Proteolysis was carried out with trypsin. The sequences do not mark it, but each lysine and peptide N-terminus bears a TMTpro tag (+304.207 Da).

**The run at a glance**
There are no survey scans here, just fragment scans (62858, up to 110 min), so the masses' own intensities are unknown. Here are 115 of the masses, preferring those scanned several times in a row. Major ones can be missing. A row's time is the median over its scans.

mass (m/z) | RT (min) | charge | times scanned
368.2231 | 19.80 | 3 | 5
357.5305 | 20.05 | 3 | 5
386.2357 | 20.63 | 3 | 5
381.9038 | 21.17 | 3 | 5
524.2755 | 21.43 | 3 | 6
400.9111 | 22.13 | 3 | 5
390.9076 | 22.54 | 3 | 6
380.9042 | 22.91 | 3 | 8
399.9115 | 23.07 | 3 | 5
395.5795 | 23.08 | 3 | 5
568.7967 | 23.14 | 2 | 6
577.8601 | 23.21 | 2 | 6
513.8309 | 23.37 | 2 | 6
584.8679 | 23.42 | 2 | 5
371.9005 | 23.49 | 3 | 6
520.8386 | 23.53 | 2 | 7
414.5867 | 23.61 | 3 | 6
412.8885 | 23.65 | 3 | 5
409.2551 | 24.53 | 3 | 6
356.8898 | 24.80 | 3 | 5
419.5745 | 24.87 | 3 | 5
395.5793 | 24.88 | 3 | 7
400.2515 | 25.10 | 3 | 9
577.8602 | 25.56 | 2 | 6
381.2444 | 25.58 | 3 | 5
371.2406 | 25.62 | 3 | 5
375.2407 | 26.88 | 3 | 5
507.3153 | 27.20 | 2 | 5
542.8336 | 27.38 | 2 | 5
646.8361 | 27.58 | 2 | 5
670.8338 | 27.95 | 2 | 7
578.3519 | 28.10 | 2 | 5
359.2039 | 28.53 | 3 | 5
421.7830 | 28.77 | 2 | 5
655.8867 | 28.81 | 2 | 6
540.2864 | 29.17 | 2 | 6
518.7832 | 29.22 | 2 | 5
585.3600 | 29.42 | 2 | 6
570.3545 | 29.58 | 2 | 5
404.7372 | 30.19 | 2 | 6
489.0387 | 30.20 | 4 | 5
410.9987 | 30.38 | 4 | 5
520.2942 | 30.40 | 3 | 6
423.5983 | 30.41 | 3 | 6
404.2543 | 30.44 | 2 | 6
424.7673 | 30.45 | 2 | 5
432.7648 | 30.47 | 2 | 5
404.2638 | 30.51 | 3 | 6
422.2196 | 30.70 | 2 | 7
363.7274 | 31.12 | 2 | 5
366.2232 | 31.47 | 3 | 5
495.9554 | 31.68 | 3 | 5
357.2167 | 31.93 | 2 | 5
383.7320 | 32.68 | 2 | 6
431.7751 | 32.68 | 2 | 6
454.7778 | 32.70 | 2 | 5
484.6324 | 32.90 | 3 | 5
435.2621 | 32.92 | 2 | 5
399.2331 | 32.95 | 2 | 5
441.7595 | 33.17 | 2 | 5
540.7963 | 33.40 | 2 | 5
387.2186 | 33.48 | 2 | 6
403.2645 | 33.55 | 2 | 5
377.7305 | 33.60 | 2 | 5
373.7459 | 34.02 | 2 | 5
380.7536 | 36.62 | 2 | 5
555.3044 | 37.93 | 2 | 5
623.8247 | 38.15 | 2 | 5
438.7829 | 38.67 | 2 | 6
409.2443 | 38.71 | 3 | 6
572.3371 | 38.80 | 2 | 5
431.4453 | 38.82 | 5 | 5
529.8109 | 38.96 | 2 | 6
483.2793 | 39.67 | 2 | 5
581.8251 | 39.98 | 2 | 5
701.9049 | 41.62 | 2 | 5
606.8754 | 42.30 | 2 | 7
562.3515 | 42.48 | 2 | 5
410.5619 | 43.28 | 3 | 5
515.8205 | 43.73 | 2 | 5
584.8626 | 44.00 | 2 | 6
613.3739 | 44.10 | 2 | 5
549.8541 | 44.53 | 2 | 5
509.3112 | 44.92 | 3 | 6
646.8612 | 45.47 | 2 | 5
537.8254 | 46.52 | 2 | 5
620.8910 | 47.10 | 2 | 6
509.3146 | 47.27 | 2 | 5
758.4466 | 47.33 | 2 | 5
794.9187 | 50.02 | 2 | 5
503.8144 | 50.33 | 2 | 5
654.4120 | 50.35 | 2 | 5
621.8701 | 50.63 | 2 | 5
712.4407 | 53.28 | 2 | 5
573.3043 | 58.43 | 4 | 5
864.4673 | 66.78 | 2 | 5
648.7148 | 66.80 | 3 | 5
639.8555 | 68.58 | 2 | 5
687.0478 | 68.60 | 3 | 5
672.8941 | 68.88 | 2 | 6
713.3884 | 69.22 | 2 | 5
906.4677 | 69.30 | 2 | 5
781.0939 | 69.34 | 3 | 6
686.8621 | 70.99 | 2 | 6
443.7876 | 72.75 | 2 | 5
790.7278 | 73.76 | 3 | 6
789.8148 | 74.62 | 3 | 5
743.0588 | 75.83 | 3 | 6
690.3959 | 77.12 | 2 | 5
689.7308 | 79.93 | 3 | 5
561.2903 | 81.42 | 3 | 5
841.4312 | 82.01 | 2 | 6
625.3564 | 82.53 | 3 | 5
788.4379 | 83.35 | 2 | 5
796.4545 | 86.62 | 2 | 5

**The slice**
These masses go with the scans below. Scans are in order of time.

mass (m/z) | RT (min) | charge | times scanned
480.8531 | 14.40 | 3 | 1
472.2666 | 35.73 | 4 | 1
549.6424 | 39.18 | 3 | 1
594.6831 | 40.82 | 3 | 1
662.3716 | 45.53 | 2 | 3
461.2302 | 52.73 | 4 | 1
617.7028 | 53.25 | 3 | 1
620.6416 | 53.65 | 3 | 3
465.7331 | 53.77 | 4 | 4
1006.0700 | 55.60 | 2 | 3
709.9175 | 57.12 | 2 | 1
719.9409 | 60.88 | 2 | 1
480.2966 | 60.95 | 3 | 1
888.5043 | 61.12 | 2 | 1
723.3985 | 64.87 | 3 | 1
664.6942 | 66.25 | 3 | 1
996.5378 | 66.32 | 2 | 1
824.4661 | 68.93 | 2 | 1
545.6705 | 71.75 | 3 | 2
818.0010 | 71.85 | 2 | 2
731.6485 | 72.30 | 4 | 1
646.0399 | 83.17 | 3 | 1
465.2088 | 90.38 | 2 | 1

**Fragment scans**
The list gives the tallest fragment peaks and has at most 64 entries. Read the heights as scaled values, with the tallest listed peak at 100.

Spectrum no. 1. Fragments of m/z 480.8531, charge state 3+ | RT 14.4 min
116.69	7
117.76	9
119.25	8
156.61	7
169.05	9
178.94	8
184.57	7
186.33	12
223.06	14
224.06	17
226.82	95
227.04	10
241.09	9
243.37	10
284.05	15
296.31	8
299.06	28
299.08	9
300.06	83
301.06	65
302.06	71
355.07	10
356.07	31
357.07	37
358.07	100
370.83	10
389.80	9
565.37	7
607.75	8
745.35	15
Assignments: none made
Matches: none found

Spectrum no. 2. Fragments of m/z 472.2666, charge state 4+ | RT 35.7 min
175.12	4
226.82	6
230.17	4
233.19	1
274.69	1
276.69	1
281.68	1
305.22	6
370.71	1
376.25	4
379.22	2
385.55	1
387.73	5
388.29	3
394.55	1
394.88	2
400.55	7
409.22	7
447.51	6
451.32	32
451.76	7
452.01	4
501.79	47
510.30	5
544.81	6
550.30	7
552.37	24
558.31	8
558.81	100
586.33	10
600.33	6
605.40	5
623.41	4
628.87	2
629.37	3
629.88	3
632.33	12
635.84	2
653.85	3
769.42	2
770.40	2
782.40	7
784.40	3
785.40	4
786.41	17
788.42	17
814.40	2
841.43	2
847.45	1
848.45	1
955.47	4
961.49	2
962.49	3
Assignments: y2^2 = 276.69, cleaved tag = 305.22, b1 = 376.25, b4-17^2 = 379.22, b4^2 = 387.73, y1 = 451.32, b6^2 = 501.79, b7-17^2 = 550.30, y2 = 552.37, b7^2 = 558.81, y3-18 = 605.40, y3 = 623.41, b8^2 = 632.33
Matches:
1. ANQRLDNM(ox)ATK: 99%

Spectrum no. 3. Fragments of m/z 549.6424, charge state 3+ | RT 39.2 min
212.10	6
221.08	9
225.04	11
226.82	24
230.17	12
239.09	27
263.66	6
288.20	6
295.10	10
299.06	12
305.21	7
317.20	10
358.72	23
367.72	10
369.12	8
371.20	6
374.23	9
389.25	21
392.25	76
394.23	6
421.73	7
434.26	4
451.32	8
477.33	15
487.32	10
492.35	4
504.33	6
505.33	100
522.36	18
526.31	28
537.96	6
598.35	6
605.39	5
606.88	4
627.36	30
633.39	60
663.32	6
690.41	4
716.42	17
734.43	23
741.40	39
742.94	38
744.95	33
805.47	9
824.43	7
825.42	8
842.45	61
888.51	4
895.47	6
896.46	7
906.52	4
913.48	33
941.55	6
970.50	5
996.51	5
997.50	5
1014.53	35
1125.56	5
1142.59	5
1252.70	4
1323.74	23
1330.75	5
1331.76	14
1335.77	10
Assignments: y4^2 = 263.66, y2 = 288.20, cleaved tag = 305.21, y6^2 = 371.20, y3 = 389.25, b1 = 392.25, y7^2 = 421.73, a2 = 477.33, b2-18 = 487.32, b2 = 505.33, y4 = 526.31, a3 = 605.39, y5 = 627.36, b3 = 633.39, b4-18 = 716.42, b4 = 734.43, y6 = 741.40, b5 = 805.47, y7-18 = 824.43, y7-17 = 825.42, y7 = 842.45, b6-18 = 888.51, y8-18 = 895.47, y8-17 = 896.46, b6 = 906.52, y8 = 913.48, y9-18 = 996.51, y9-17 = 997.50, y9 = 1014.53, y10-17 = 1125.56, y10 = 1142.59
Matches:
1. SIQTATNTHTLR: 99%

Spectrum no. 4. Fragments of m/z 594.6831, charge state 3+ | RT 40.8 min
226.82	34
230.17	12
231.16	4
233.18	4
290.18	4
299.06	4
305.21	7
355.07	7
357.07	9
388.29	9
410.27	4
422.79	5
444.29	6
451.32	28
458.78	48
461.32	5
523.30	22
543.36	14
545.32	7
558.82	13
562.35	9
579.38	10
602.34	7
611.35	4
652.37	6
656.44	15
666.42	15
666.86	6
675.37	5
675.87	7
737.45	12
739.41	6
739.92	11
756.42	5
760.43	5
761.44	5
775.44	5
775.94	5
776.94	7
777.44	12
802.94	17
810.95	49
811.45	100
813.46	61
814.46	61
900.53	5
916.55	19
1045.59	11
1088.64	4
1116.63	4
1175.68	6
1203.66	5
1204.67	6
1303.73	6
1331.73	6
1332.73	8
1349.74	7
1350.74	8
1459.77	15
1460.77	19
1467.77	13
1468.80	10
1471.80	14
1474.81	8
Assignments: b1^2 = 231.16, cleaved tag = 305.21, y1 = 451.32, b5^2 = 458.78, b1 = 461.32, b6^2 = 523.30, b2-17 = 543.36, b7^2 = 558.82, y2-17 = 562.35, y2 = 579.38, b8^2 = 602.34, y9-18^2 = 652.37, b3-17 = 656.44, y3 = 666.42, y4 = 737.45, b5 = 916.55, b6 = 1045.59, a7 = 1088.64, b7 = 1116.63, a8 = 1175.68, b8 = 1203.66, b8+i = 1204.67, a9 = 1303.73, b9 = 1331.73, b9+i = 1332.73
Matches:
1. RVIQDEASQK: 99%

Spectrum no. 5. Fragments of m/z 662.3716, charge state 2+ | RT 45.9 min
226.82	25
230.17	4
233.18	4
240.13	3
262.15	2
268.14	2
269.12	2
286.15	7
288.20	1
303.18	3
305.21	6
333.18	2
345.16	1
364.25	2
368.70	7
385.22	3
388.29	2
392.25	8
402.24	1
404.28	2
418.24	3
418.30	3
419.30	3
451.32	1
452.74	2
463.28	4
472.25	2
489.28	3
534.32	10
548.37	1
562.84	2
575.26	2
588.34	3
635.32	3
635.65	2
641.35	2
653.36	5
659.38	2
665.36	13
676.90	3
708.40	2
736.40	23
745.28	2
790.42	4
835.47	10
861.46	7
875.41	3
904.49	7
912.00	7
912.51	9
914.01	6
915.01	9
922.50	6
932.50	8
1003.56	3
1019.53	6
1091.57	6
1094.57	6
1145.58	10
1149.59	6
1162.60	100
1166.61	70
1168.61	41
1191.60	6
Assignments: y2-17 = 286.15, y2 = 303.18, cleaved tag = 305.21, int(AAMA) = 345.16, a1 = 364.25, y3-17 = 385.22, b1 = 392.25, y3 = 402.24, b2 = 463.28, y4-17 = 472.25, y4 = 489.28, b3 = 534.32, y5 = 588.34, parent-18^2 = 653.36, y6 = 659.38, b4 = 665.36, a5 = 708.40, b5 = 736.40, y7 = 790.42, b6 = 835.47, y8 = 861.46, b7-18 = 904.49, b7 = 922.50, y9 = 932.50, b8-18 = 1003.56
Matches:
1. SAAMAVSVQR: 99%

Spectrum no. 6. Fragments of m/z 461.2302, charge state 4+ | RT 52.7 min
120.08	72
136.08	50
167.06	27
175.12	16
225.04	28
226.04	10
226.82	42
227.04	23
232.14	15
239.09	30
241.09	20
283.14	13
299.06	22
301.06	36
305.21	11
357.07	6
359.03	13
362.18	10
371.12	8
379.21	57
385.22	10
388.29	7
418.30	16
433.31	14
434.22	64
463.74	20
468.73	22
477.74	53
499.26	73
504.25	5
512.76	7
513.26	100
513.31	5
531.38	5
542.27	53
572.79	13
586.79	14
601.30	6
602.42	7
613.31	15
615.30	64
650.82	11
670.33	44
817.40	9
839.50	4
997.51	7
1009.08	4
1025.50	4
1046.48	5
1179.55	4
Assignments: imm. F = 120.08, imm. Y = 136.08, y1 = 175.12, y2 = 232.14, cleaved tag = 305.21, y3-17 = 362.18, int(D(-h2o)DSA) = 371.12, y3 = 379.21, b5^2 = 434.22, b6-18^2 = 468.73, b6^2 = 477.74, b7-18^2 = 504.25, b7^2 = 513.26, y4 = 542.27, b8^2 = 586.79, y5 = 613.31, b9^2 = 615.30, b10^2 = 650.82, y6 = 670.33, y7 = 817.40, a7 = 997.51, b7 = 1025.50
Matches:
1. RHGD(-h2o)DSAFGAYFGR: 45%
2. RHGDD(-h2o)SAFGAYFGR: 45%

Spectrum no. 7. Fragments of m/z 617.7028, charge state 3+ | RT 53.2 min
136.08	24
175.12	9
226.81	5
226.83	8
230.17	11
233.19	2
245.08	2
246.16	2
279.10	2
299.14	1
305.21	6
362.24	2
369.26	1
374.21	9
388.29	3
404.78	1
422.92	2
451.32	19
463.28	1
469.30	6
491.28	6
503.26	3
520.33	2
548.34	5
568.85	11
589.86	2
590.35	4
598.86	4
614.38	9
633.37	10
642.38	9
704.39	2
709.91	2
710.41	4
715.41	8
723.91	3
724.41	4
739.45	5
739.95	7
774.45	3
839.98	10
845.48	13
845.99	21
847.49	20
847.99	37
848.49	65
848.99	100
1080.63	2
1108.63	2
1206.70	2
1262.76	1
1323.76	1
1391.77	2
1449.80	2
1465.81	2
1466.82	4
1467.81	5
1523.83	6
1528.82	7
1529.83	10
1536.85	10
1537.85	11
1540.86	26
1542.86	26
Assignments: y1 = 175.12, y2 = 246.16, cleaved tag = 305.21, b1 = 362.24, y3 = 374.21, a2 = 463.28, b2 = 491.28, y4 = 503.26, b5^2 = 568.85, b3 = 590.35, b4 = 704.39, y6 = 715.41, b8^2 = 739.45, b8^2+i = 739.95
Matches:
1. GEVNKVIEQAR: 90%

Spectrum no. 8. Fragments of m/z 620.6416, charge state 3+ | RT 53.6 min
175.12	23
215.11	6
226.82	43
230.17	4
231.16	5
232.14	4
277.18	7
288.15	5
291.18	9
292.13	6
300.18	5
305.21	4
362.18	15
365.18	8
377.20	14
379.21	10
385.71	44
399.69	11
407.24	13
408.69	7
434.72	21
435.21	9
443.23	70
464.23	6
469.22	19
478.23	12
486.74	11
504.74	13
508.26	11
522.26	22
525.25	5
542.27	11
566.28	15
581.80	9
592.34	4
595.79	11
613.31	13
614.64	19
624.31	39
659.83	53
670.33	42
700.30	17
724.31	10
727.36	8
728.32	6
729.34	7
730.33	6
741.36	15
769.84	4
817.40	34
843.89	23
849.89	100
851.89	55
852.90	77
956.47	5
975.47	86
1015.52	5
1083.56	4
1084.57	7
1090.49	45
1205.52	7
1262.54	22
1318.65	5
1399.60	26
Assignments: y1 = 175.12, y2-17 = 215.11, b1^2 = 231.16, y2 = 232.14, b2-17^2 = 291.18, int(GAY) = 292.13, cleaved tag = 305.21, y3-17 = 362.18, b4-17^2 = 377.20, y3 = 379.21, b4^2 = 385.71, b5-17^2 = 434.72, b5^2 = 443.23, b6-17^2 = 478.23, b6^2 = 486.74, b7^2 = 522.26, y4-17 = 525.25, y4 = 542.27, b8^2 = 595.79, y5 = 613.31, parent-18^3 = 614.64, b9^2 = 624.31, b10^2 = 659.83, y6 = 670.33, y13^2 = 700.30, b11^2 = 741.36, y7 = 817.40, y9 = 975.47, y10 = 1090.49, y11 = 1205.52, y12 = 1262.54, b10 = 1318.65, y13 = 1399.60
Matches:
1. RHGDDSAFGAYFGR: 99%

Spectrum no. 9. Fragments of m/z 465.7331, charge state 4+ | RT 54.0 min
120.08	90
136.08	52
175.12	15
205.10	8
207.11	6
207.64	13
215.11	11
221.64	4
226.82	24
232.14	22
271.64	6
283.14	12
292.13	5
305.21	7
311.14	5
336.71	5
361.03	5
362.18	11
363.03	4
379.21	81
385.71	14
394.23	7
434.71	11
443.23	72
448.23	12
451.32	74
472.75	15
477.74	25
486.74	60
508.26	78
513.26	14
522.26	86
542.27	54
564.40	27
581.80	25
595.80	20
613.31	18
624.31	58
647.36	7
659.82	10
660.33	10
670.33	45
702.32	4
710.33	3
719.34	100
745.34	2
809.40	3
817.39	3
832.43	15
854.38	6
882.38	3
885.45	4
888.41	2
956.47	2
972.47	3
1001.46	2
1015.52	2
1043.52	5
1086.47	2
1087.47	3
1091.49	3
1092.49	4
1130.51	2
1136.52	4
Same neutral mass as scan 8, at another charge and at about the same time. Recurring here: that scan's b9^2, b10^2, y1, y2, y3, y4, y5 and y6.
Assignments: imm. F = 120.08, imm. Y = 136.08, y1 = 175.12, int(FG) = 205.10, y2-17 = 215.11, y2 = 232.14, y4^2 = 271.64, int(YF-28) = 283.14, int(GAY) = 292.13, cleaved tag = 305.21, int(YF) = 311.14, y3-17 = 362.18, y3 = 379.21, b4^2 = 385.71, b5-17^2 = 434.71, b5^2 = 443.23, b6-18^2 = 477.74, b6^2 = 486.74, b7-18^2 = 513.26, b7^2 = 522.26, y4 = 542.27, b8^2 = 595.80, y5 = 613.31, b9^2 = 624.31, b10^2 = 659.82, b10^2+i = 660.33, y6 = 670.33, b5 = 885.45, b6 = 972.47, a7 = 1015.52, b7 = 1043.52
Matches:
1. RHGDDSAFGAYFGR: 99%

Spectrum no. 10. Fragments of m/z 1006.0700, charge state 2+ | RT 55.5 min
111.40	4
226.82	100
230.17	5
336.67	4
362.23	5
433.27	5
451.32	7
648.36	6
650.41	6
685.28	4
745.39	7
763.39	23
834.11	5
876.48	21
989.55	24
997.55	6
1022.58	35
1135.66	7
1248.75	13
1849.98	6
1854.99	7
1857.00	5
Assignments: b1 = 362.23, b2 = 433.27, y1 = 451.32, b4 = 648.36, y4 = 650.41, b5-18 = 745.39, b5 = 763.39, b6 = 876.48, b7 = 989.55, parent-17^2 = 997.55, y8 = 1022.58, y9 = 1135.66, y10 = 1248.75
Matches:
1. GASQN(deam)IIPSSTGAAK: 98%

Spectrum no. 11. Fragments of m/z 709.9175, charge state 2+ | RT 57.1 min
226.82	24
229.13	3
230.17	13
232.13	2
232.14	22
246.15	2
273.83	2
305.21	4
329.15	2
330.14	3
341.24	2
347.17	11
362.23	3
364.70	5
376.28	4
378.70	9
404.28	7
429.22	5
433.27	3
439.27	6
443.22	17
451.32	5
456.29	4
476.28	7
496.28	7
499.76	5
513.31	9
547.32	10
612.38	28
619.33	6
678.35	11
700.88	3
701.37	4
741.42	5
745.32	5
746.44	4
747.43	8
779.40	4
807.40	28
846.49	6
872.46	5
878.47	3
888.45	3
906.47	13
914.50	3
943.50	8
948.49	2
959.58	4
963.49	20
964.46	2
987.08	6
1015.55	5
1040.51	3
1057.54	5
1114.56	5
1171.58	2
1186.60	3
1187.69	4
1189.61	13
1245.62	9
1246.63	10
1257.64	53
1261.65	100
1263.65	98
Assignments: y2 = 232.14, cleaved tag = 305.21, y3-18 = 329.15, y3-17 = 330.14, y3 = 347.17, a1 = 376.28, b1 = 404.28, y4-17 = 443.22, y10-17^2 = 499.76, b5 = 747.43, b6 = 846.49, y9 = 914.50, b7 = 959.58, y10 = 1015.55, b9 = 1187.69
Matches:
1. VTGGQVLLN(deam)GR: 85%

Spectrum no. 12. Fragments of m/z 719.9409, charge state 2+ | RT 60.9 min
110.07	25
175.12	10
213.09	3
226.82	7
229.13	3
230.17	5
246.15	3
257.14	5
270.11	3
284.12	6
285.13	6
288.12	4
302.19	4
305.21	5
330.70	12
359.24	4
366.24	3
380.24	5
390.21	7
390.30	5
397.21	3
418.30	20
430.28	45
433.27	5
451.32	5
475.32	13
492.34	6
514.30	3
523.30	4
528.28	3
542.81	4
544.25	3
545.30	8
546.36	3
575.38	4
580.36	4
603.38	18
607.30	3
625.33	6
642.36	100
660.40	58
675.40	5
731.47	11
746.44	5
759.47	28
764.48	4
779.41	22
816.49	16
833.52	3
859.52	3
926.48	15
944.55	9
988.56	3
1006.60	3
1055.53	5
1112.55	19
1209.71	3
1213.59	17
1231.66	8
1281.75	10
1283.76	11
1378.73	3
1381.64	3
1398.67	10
Assignments: cleaved tag = 305.21, b1 = 433.27, y1 = 451.32, b2 = 546.36, y2 = 580.36, b3 = 675.40, b4 = 746.44, y4 = 764.48, b5 = 859.52, b6 = 988.56, y6 = 1006.60
Matches:
1. QLEALEK: 45%
2. QIEAIEK: 45%
Probable second peptide in the scan: LGQGVGQTGEFHPDALAR [z=3] - y1 = 175.12, y2 = 246.15, y3 = 359.24, y4 = 430.28, b2 = 475.32, y5 = 545.30, b3 = 603.38, y6 = 642.36, b4 = 660.40, b5 = 759.47, y7 = 779.41, b6 = 816.49, y8 = 926.48, b7 = 944.55, y9 = 1055.53, y10 = 1112.55, y11 = 1213.59, b10 = 1231.66, b11 = 1378.73, y13 = 1398.67

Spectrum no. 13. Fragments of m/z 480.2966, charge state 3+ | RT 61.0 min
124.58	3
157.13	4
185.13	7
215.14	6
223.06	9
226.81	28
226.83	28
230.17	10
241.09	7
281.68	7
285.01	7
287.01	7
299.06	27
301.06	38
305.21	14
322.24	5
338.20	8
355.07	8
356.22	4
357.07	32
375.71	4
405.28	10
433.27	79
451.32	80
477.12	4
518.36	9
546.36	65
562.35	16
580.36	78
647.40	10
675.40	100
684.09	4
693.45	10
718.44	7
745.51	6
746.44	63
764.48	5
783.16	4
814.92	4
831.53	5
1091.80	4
Assignments: int(AL-28) = 157.13, int(AL) = 185.13, y2-18^2 = 281.68, cleaved tag = 305.21, a1 = 405.28, b1 = 433.27, y1 = 451.32, a2 = 518.36, b2 = 546.36, y2-18 = 562.35, y2 = 580.36, a3 = 647.40, b3 = 675.40, y3 = 693.45, a4 = 718.44, b4 = 746.44, y4 = 764.48
Matches:
1. QLEALEK: 50%
2. QIEAIEK: 50%

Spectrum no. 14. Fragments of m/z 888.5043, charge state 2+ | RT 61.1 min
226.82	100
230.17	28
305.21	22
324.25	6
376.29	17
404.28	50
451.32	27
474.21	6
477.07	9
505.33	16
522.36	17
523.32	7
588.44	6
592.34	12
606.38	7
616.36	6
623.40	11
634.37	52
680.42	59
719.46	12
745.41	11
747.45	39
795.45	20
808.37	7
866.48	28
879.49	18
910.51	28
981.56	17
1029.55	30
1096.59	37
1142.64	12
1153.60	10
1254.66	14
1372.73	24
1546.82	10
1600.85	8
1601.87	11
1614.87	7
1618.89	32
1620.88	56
Assignments: cleaved tag = 305.21, a1 = 376.29, b1 = 404.28, y1 = 451.32, b2 = 505.33, y2 = 522.36, a3 = 606.38, b3-18 = 616.36, y3 = 623.40, b3 = 634.37, y4 = 680.42, a4 = 719.46, b4 = 747.45, y5 = 795.45, y6 = 866.48, parent-18^2 = 879.49, b5 = 910.51, b6 = 981.56, y7 = 1029.55, b7 = 1096.59, y8 = 1142.64, b8 = 1153.60, b9 = 1254.66, y10 = 1372.73
Matches:
1. VTEIYADGTAK: 99%

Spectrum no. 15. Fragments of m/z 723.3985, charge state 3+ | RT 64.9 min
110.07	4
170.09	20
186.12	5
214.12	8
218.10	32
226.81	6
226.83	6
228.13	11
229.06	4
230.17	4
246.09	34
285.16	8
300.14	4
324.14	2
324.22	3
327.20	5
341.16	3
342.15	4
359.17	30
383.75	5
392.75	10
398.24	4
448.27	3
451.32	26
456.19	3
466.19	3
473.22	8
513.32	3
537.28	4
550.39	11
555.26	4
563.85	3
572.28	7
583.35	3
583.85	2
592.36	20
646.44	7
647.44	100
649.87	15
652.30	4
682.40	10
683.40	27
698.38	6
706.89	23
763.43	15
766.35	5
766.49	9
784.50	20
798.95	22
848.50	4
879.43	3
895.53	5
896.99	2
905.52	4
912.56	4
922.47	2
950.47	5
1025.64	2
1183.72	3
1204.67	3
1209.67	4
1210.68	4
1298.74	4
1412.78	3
Assignments: none made
Matches: unknown

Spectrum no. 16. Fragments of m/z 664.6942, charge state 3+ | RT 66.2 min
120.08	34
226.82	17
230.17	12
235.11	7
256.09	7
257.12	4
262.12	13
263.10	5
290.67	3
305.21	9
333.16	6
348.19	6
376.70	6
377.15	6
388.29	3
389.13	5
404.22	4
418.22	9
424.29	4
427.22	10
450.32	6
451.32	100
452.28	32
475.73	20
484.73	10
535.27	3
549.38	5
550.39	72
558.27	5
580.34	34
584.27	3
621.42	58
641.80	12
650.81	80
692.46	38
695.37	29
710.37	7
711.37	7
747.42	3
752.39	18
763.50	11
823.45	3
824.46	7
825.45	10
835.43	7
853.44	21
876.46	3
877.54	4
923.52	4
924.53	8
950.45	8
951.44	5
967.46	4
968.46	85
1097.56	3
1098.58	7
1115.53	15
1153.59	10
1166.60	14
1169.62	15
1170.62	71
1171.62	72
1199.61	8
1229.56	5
Assignments: imm. F = 120.08, int(DF-28) = 235.11, int(NAA) = 257.12, int(FN) = 262.12, int(DF) = 263.10, cleaved tag = 305.21, int(FNA) = 333.16, int(DFN) = 377.15, int(DGTD) = 389.13, a1 = 424.29, y1 = 451.32, b1 = 452.28, y2 = 550.39, b2 = 580.34, y3 = 621.42, y4 = 692.46, b3 = 695.37, b4 = 752.39, y5 = 763.50, b5-18 = 835.43, b5 = 853.44, y6 = 877.54, b6-18 = 950.45, b6-17 = 951.44, b6 = 968.46, b7 = 1115.53, b8 = 1229.56
Matches:
1. FQDGTDFNAAAVK: 99%

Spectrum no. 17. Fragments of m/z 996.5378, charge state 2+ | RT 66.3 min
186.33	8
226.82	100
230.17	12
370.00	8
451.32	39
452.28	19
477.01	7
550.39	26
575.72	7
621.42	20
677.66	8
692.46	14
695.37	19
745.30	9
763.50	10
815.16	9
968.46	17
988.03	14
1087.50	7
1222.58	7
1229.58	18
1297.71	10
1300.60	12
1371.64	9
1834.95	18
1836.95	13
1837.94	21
Same neutral mass as scan 16, at another charge and at about the same time. Recurring here: scan 16's b3, b6, b8, y1, y2, y3, y4 and y5.
Assignments: y1 = 451.32, b1 = 452.28, y2 = 550.39, y3 = 621.42, y4 = 692.46, b3 = 695.37, y5 = 763.50, b6 = 968.46, parent-17^2 = 988.03, b8 = 1229.58, y10 = 1297.71, b9 = 1300.60, b10 = 1371.64
Matches:
1. FQDGTDFNAAAVK: 99%

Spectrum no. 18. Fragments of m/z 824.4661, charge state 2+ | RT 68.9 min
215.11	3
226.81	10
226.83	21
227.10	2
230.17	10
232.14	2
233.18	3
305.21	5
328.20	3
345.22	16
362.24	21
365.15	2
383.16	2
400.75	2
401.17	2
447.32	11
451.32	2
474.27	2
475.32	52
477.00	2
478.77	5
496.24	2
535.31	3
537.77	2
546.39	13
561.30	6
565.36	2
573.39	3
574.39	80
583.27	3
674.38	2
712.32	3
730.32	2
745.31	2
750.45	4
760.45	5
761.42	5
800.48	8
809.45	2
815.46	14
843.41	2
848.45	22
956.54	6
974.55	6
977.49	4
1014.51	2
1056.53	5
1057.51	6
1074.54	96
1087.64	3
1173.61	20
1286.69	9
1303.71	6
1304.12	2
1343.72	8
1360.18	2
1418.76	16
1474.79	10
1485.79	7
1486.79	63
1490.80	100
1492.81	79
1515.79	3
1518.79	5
Assignments: y2-17 = 215.11, int(PE) = 227.10, y2 = 232.14, cleaved tag = 305.21, y3-17 = 328.20, y3 = 345.22, b1 = 362.24, int(PESS) = 401.17, a2 = 447.32, y4 = 474.27, b2 = 475.32, y10^2 = 537.77, a3 = 546.39, y5 = 561.30, b3 = 574.39, y6 = 674.38, y7 = 761.42, b5 = 800.48, parent-18^2 = 815.46, y8 = 848.45, b7-18 = 956.54, b7 = 974.55, y9 = 977.49, y10-18 = 1056.53, y10-17 = 1057.51, y10 = 1074.54, b8 = 1087.64, y11 = 1173.61, y12 = 1286.69, b10 = 1303.71
Matches:
1. GLVPESSISELGR: 99%

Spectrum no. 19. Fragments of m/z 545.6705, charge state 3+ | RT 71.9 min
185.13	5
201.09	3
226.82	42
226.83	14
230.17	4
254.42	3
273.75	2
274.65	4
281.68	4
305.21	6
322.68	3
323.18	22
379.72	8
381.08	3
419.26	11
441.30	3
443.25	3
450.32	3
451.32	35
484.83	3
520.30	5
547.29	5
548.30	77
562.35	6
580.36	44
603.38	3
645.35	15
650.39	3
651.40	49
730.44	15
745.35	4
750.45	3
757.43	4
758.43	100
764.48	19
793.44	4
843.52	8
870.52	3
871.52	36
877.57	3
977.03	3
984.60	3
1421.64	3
Assignments: int(LA) = 185.13, int(AE) = 201.09, y2-18^2 = 281.68, cleaved tag = 305.21, b1 = 419.26, y1 = 451.32, a2 = 520.30, b2 = 548.30, y2-18 = 562.35, y2 = 580.36, b3 = 645.35, y3 = 651.40, a4 = 730.44, b4 = 758.43, y4 = 764.48, a5 = 843.52, b5 = 871.52, y5 = 877.57, b6 = 984.60
Matches:
1. NEPLLLAEK: 99%

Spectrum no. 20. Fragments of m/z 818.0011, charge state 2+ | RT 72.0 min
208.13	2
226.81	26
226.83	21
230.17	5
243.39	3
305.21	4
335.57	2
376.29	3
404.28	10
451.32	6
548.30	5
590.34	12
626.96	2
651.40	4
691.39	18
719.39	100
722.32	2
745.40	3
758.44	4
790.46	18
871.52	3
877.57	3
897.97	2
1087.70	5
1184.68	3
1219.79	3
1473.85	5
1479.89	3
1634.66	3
The same neutral mass as scan 19, in a different charge state and at about the same time. Shared peaks include that scan's b2, b4, b5, y1, y3 and y5.
Assignments: cleaved tag = 305.21, y1 = 451.32, b2 = 548.30, y3 = 651.40, b4 = 758.44, b5 = 871.52, y5 = 877.57, y7 = 1087.70, b8 = 1184.68
Matches:
1. NEPLLLAEK: 90%

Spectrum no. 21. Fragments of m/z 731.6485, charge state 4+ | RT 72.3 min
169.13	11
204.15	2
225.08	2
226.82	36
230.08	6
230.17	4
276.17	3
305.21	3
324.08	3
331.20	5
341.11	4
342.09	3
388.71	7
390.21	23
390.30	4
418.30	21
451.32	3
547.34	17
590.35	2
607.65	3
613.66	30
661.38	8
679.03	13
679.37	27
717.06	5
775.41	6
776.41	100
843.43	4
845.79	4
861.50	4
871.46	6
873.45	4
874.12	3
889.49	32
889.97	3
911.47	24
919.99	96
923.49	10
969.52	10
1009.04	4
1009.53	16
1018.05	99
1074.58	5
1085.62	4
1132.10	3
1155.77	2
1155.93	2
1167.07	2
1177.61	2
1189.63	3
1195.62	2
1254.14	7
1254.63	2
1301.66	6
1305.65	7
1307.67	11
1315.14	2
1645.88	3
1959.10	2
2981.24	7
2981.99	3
Assignments: int(ND) = 230.08, y2 = 276.17, cleaved tag = 305.21, y3 = 390.21, a1 = 390.30, b1 = 418.30, b2 = 547.34, y13^3 = 613.66, b3 = 661.38, y15^3 = 679.03, y15^3+i = 679.37, b4 = 776.41, a5 = 861.50, y12^2 = 871.46, b5 = 889.49, y13-17^2 = 911.47, y13^2 = 919.99, y14^2 = 969.52, y15-18^2 = 1009.04, y15-17^2 = 1009.53, y15^2 = 1018.05, y16^2 = 1074.58, b7 = 1085.62, y17^2 = 1132.10, y7-18 = 1177.61, y7 = 1195.62
Matches:
1. LENDIPVPGSVFREEKDNTR: 99%

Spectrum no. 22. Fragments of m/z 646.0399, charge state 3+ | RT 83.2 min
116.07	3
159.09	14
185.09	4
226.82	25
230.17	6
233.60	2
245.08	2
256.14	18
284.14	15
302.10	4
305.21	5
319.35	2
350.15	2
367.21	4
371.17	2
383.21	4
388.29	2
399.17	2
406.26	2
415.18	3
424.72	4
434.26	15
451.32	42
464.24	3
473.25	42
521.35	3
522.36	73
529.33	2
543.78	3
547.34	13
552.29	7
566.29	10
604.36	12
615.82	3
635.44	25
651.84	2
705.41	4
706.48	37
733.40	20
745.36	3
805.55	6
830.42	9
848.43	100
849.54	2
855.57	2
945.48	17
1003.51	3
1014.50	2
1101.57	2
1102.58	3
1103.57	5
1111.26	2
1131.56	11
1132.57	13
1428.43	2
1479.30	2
Assignments: imm. W = 159.09, int(ED) = 245.08, int(PW-28) = 256.14, int(PW) = 284.14, int(GED) = 302.10, cleaved tag = 305.21, int(PWV) = 383.21, int(DPW) = 399.17, a1 = 406.26, int(LGED) = 415.18, b1 = 434.26, y1 = 451.32, y2 = 522.36, b2-18 = 529.33, b2 = 547.34, b3 = 604.36, y3 = 635.44, a4 = 705.41, y4 = 706.48, b4 = 733.40, y5 = 805.55, b5-18 = 830.42, b5 = 848.43, b6 = 945.48, a7 = 1103.57, b7 = 1131.56, b7+i = 1132.57
Matches:
1. Q(deam)LGEDPWVAIAK: 99%

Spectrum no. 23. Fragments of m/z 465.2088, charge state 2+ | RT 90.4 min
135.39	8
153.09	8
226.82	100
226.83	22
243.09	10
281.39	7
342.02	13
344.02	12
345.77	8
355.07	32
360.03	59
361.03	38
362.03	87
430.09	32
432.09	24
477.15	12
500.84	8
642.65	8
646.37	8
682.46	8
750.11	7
Assignments: none made
Matches: unidentified

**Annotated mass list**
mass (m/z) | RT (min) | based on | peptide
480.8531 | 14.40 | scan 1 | not assigned
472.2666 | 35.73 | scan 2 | ANQRLDNM(ox)ATK
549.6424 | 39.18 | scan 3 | SIQTATNTHTLR
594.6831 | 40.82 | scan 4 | RVIQDEASQK
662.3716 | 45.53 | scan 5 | SAAMAVSVQR
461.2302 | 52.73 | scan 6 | RHGD(-h2o)DSAFGAYFGR (site uncertain)
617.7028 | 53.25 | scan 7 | GEVNKVIEQAR
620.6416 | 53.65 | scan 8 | RHGDDSAFGAYFGR
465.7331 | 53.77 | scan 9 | RHGDDSAFGAYFGR
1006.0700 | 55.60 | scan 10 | GASQN(deam)IIPSSTGAAK
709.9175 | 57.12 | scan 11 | VTGGQVLLN(deam)GR
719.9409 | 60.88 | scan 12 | QLEALEK (I or L uncertain)
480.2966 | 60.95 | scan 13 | QLEALEK (I or L uncertain)
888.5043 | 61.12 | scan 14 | VTEIYADGTAK
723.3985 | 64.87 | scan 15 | not assigned
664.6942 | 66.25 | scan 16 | FQDGTDFNAAAVK
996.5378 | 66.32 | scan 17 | FQDGTDFNAAAVK
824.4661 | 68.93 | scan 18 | GLVPESSISELGR
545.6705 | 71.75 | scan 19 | NEPLLLAEK
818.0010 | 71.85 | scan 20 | NEPLLLAEK
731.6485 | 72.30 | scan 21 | LENDIPVPGSVFREEKDNTR
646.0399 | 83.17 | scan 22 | Q(deam)LGEDPWVAIAK
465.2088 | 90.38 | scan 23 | not assigned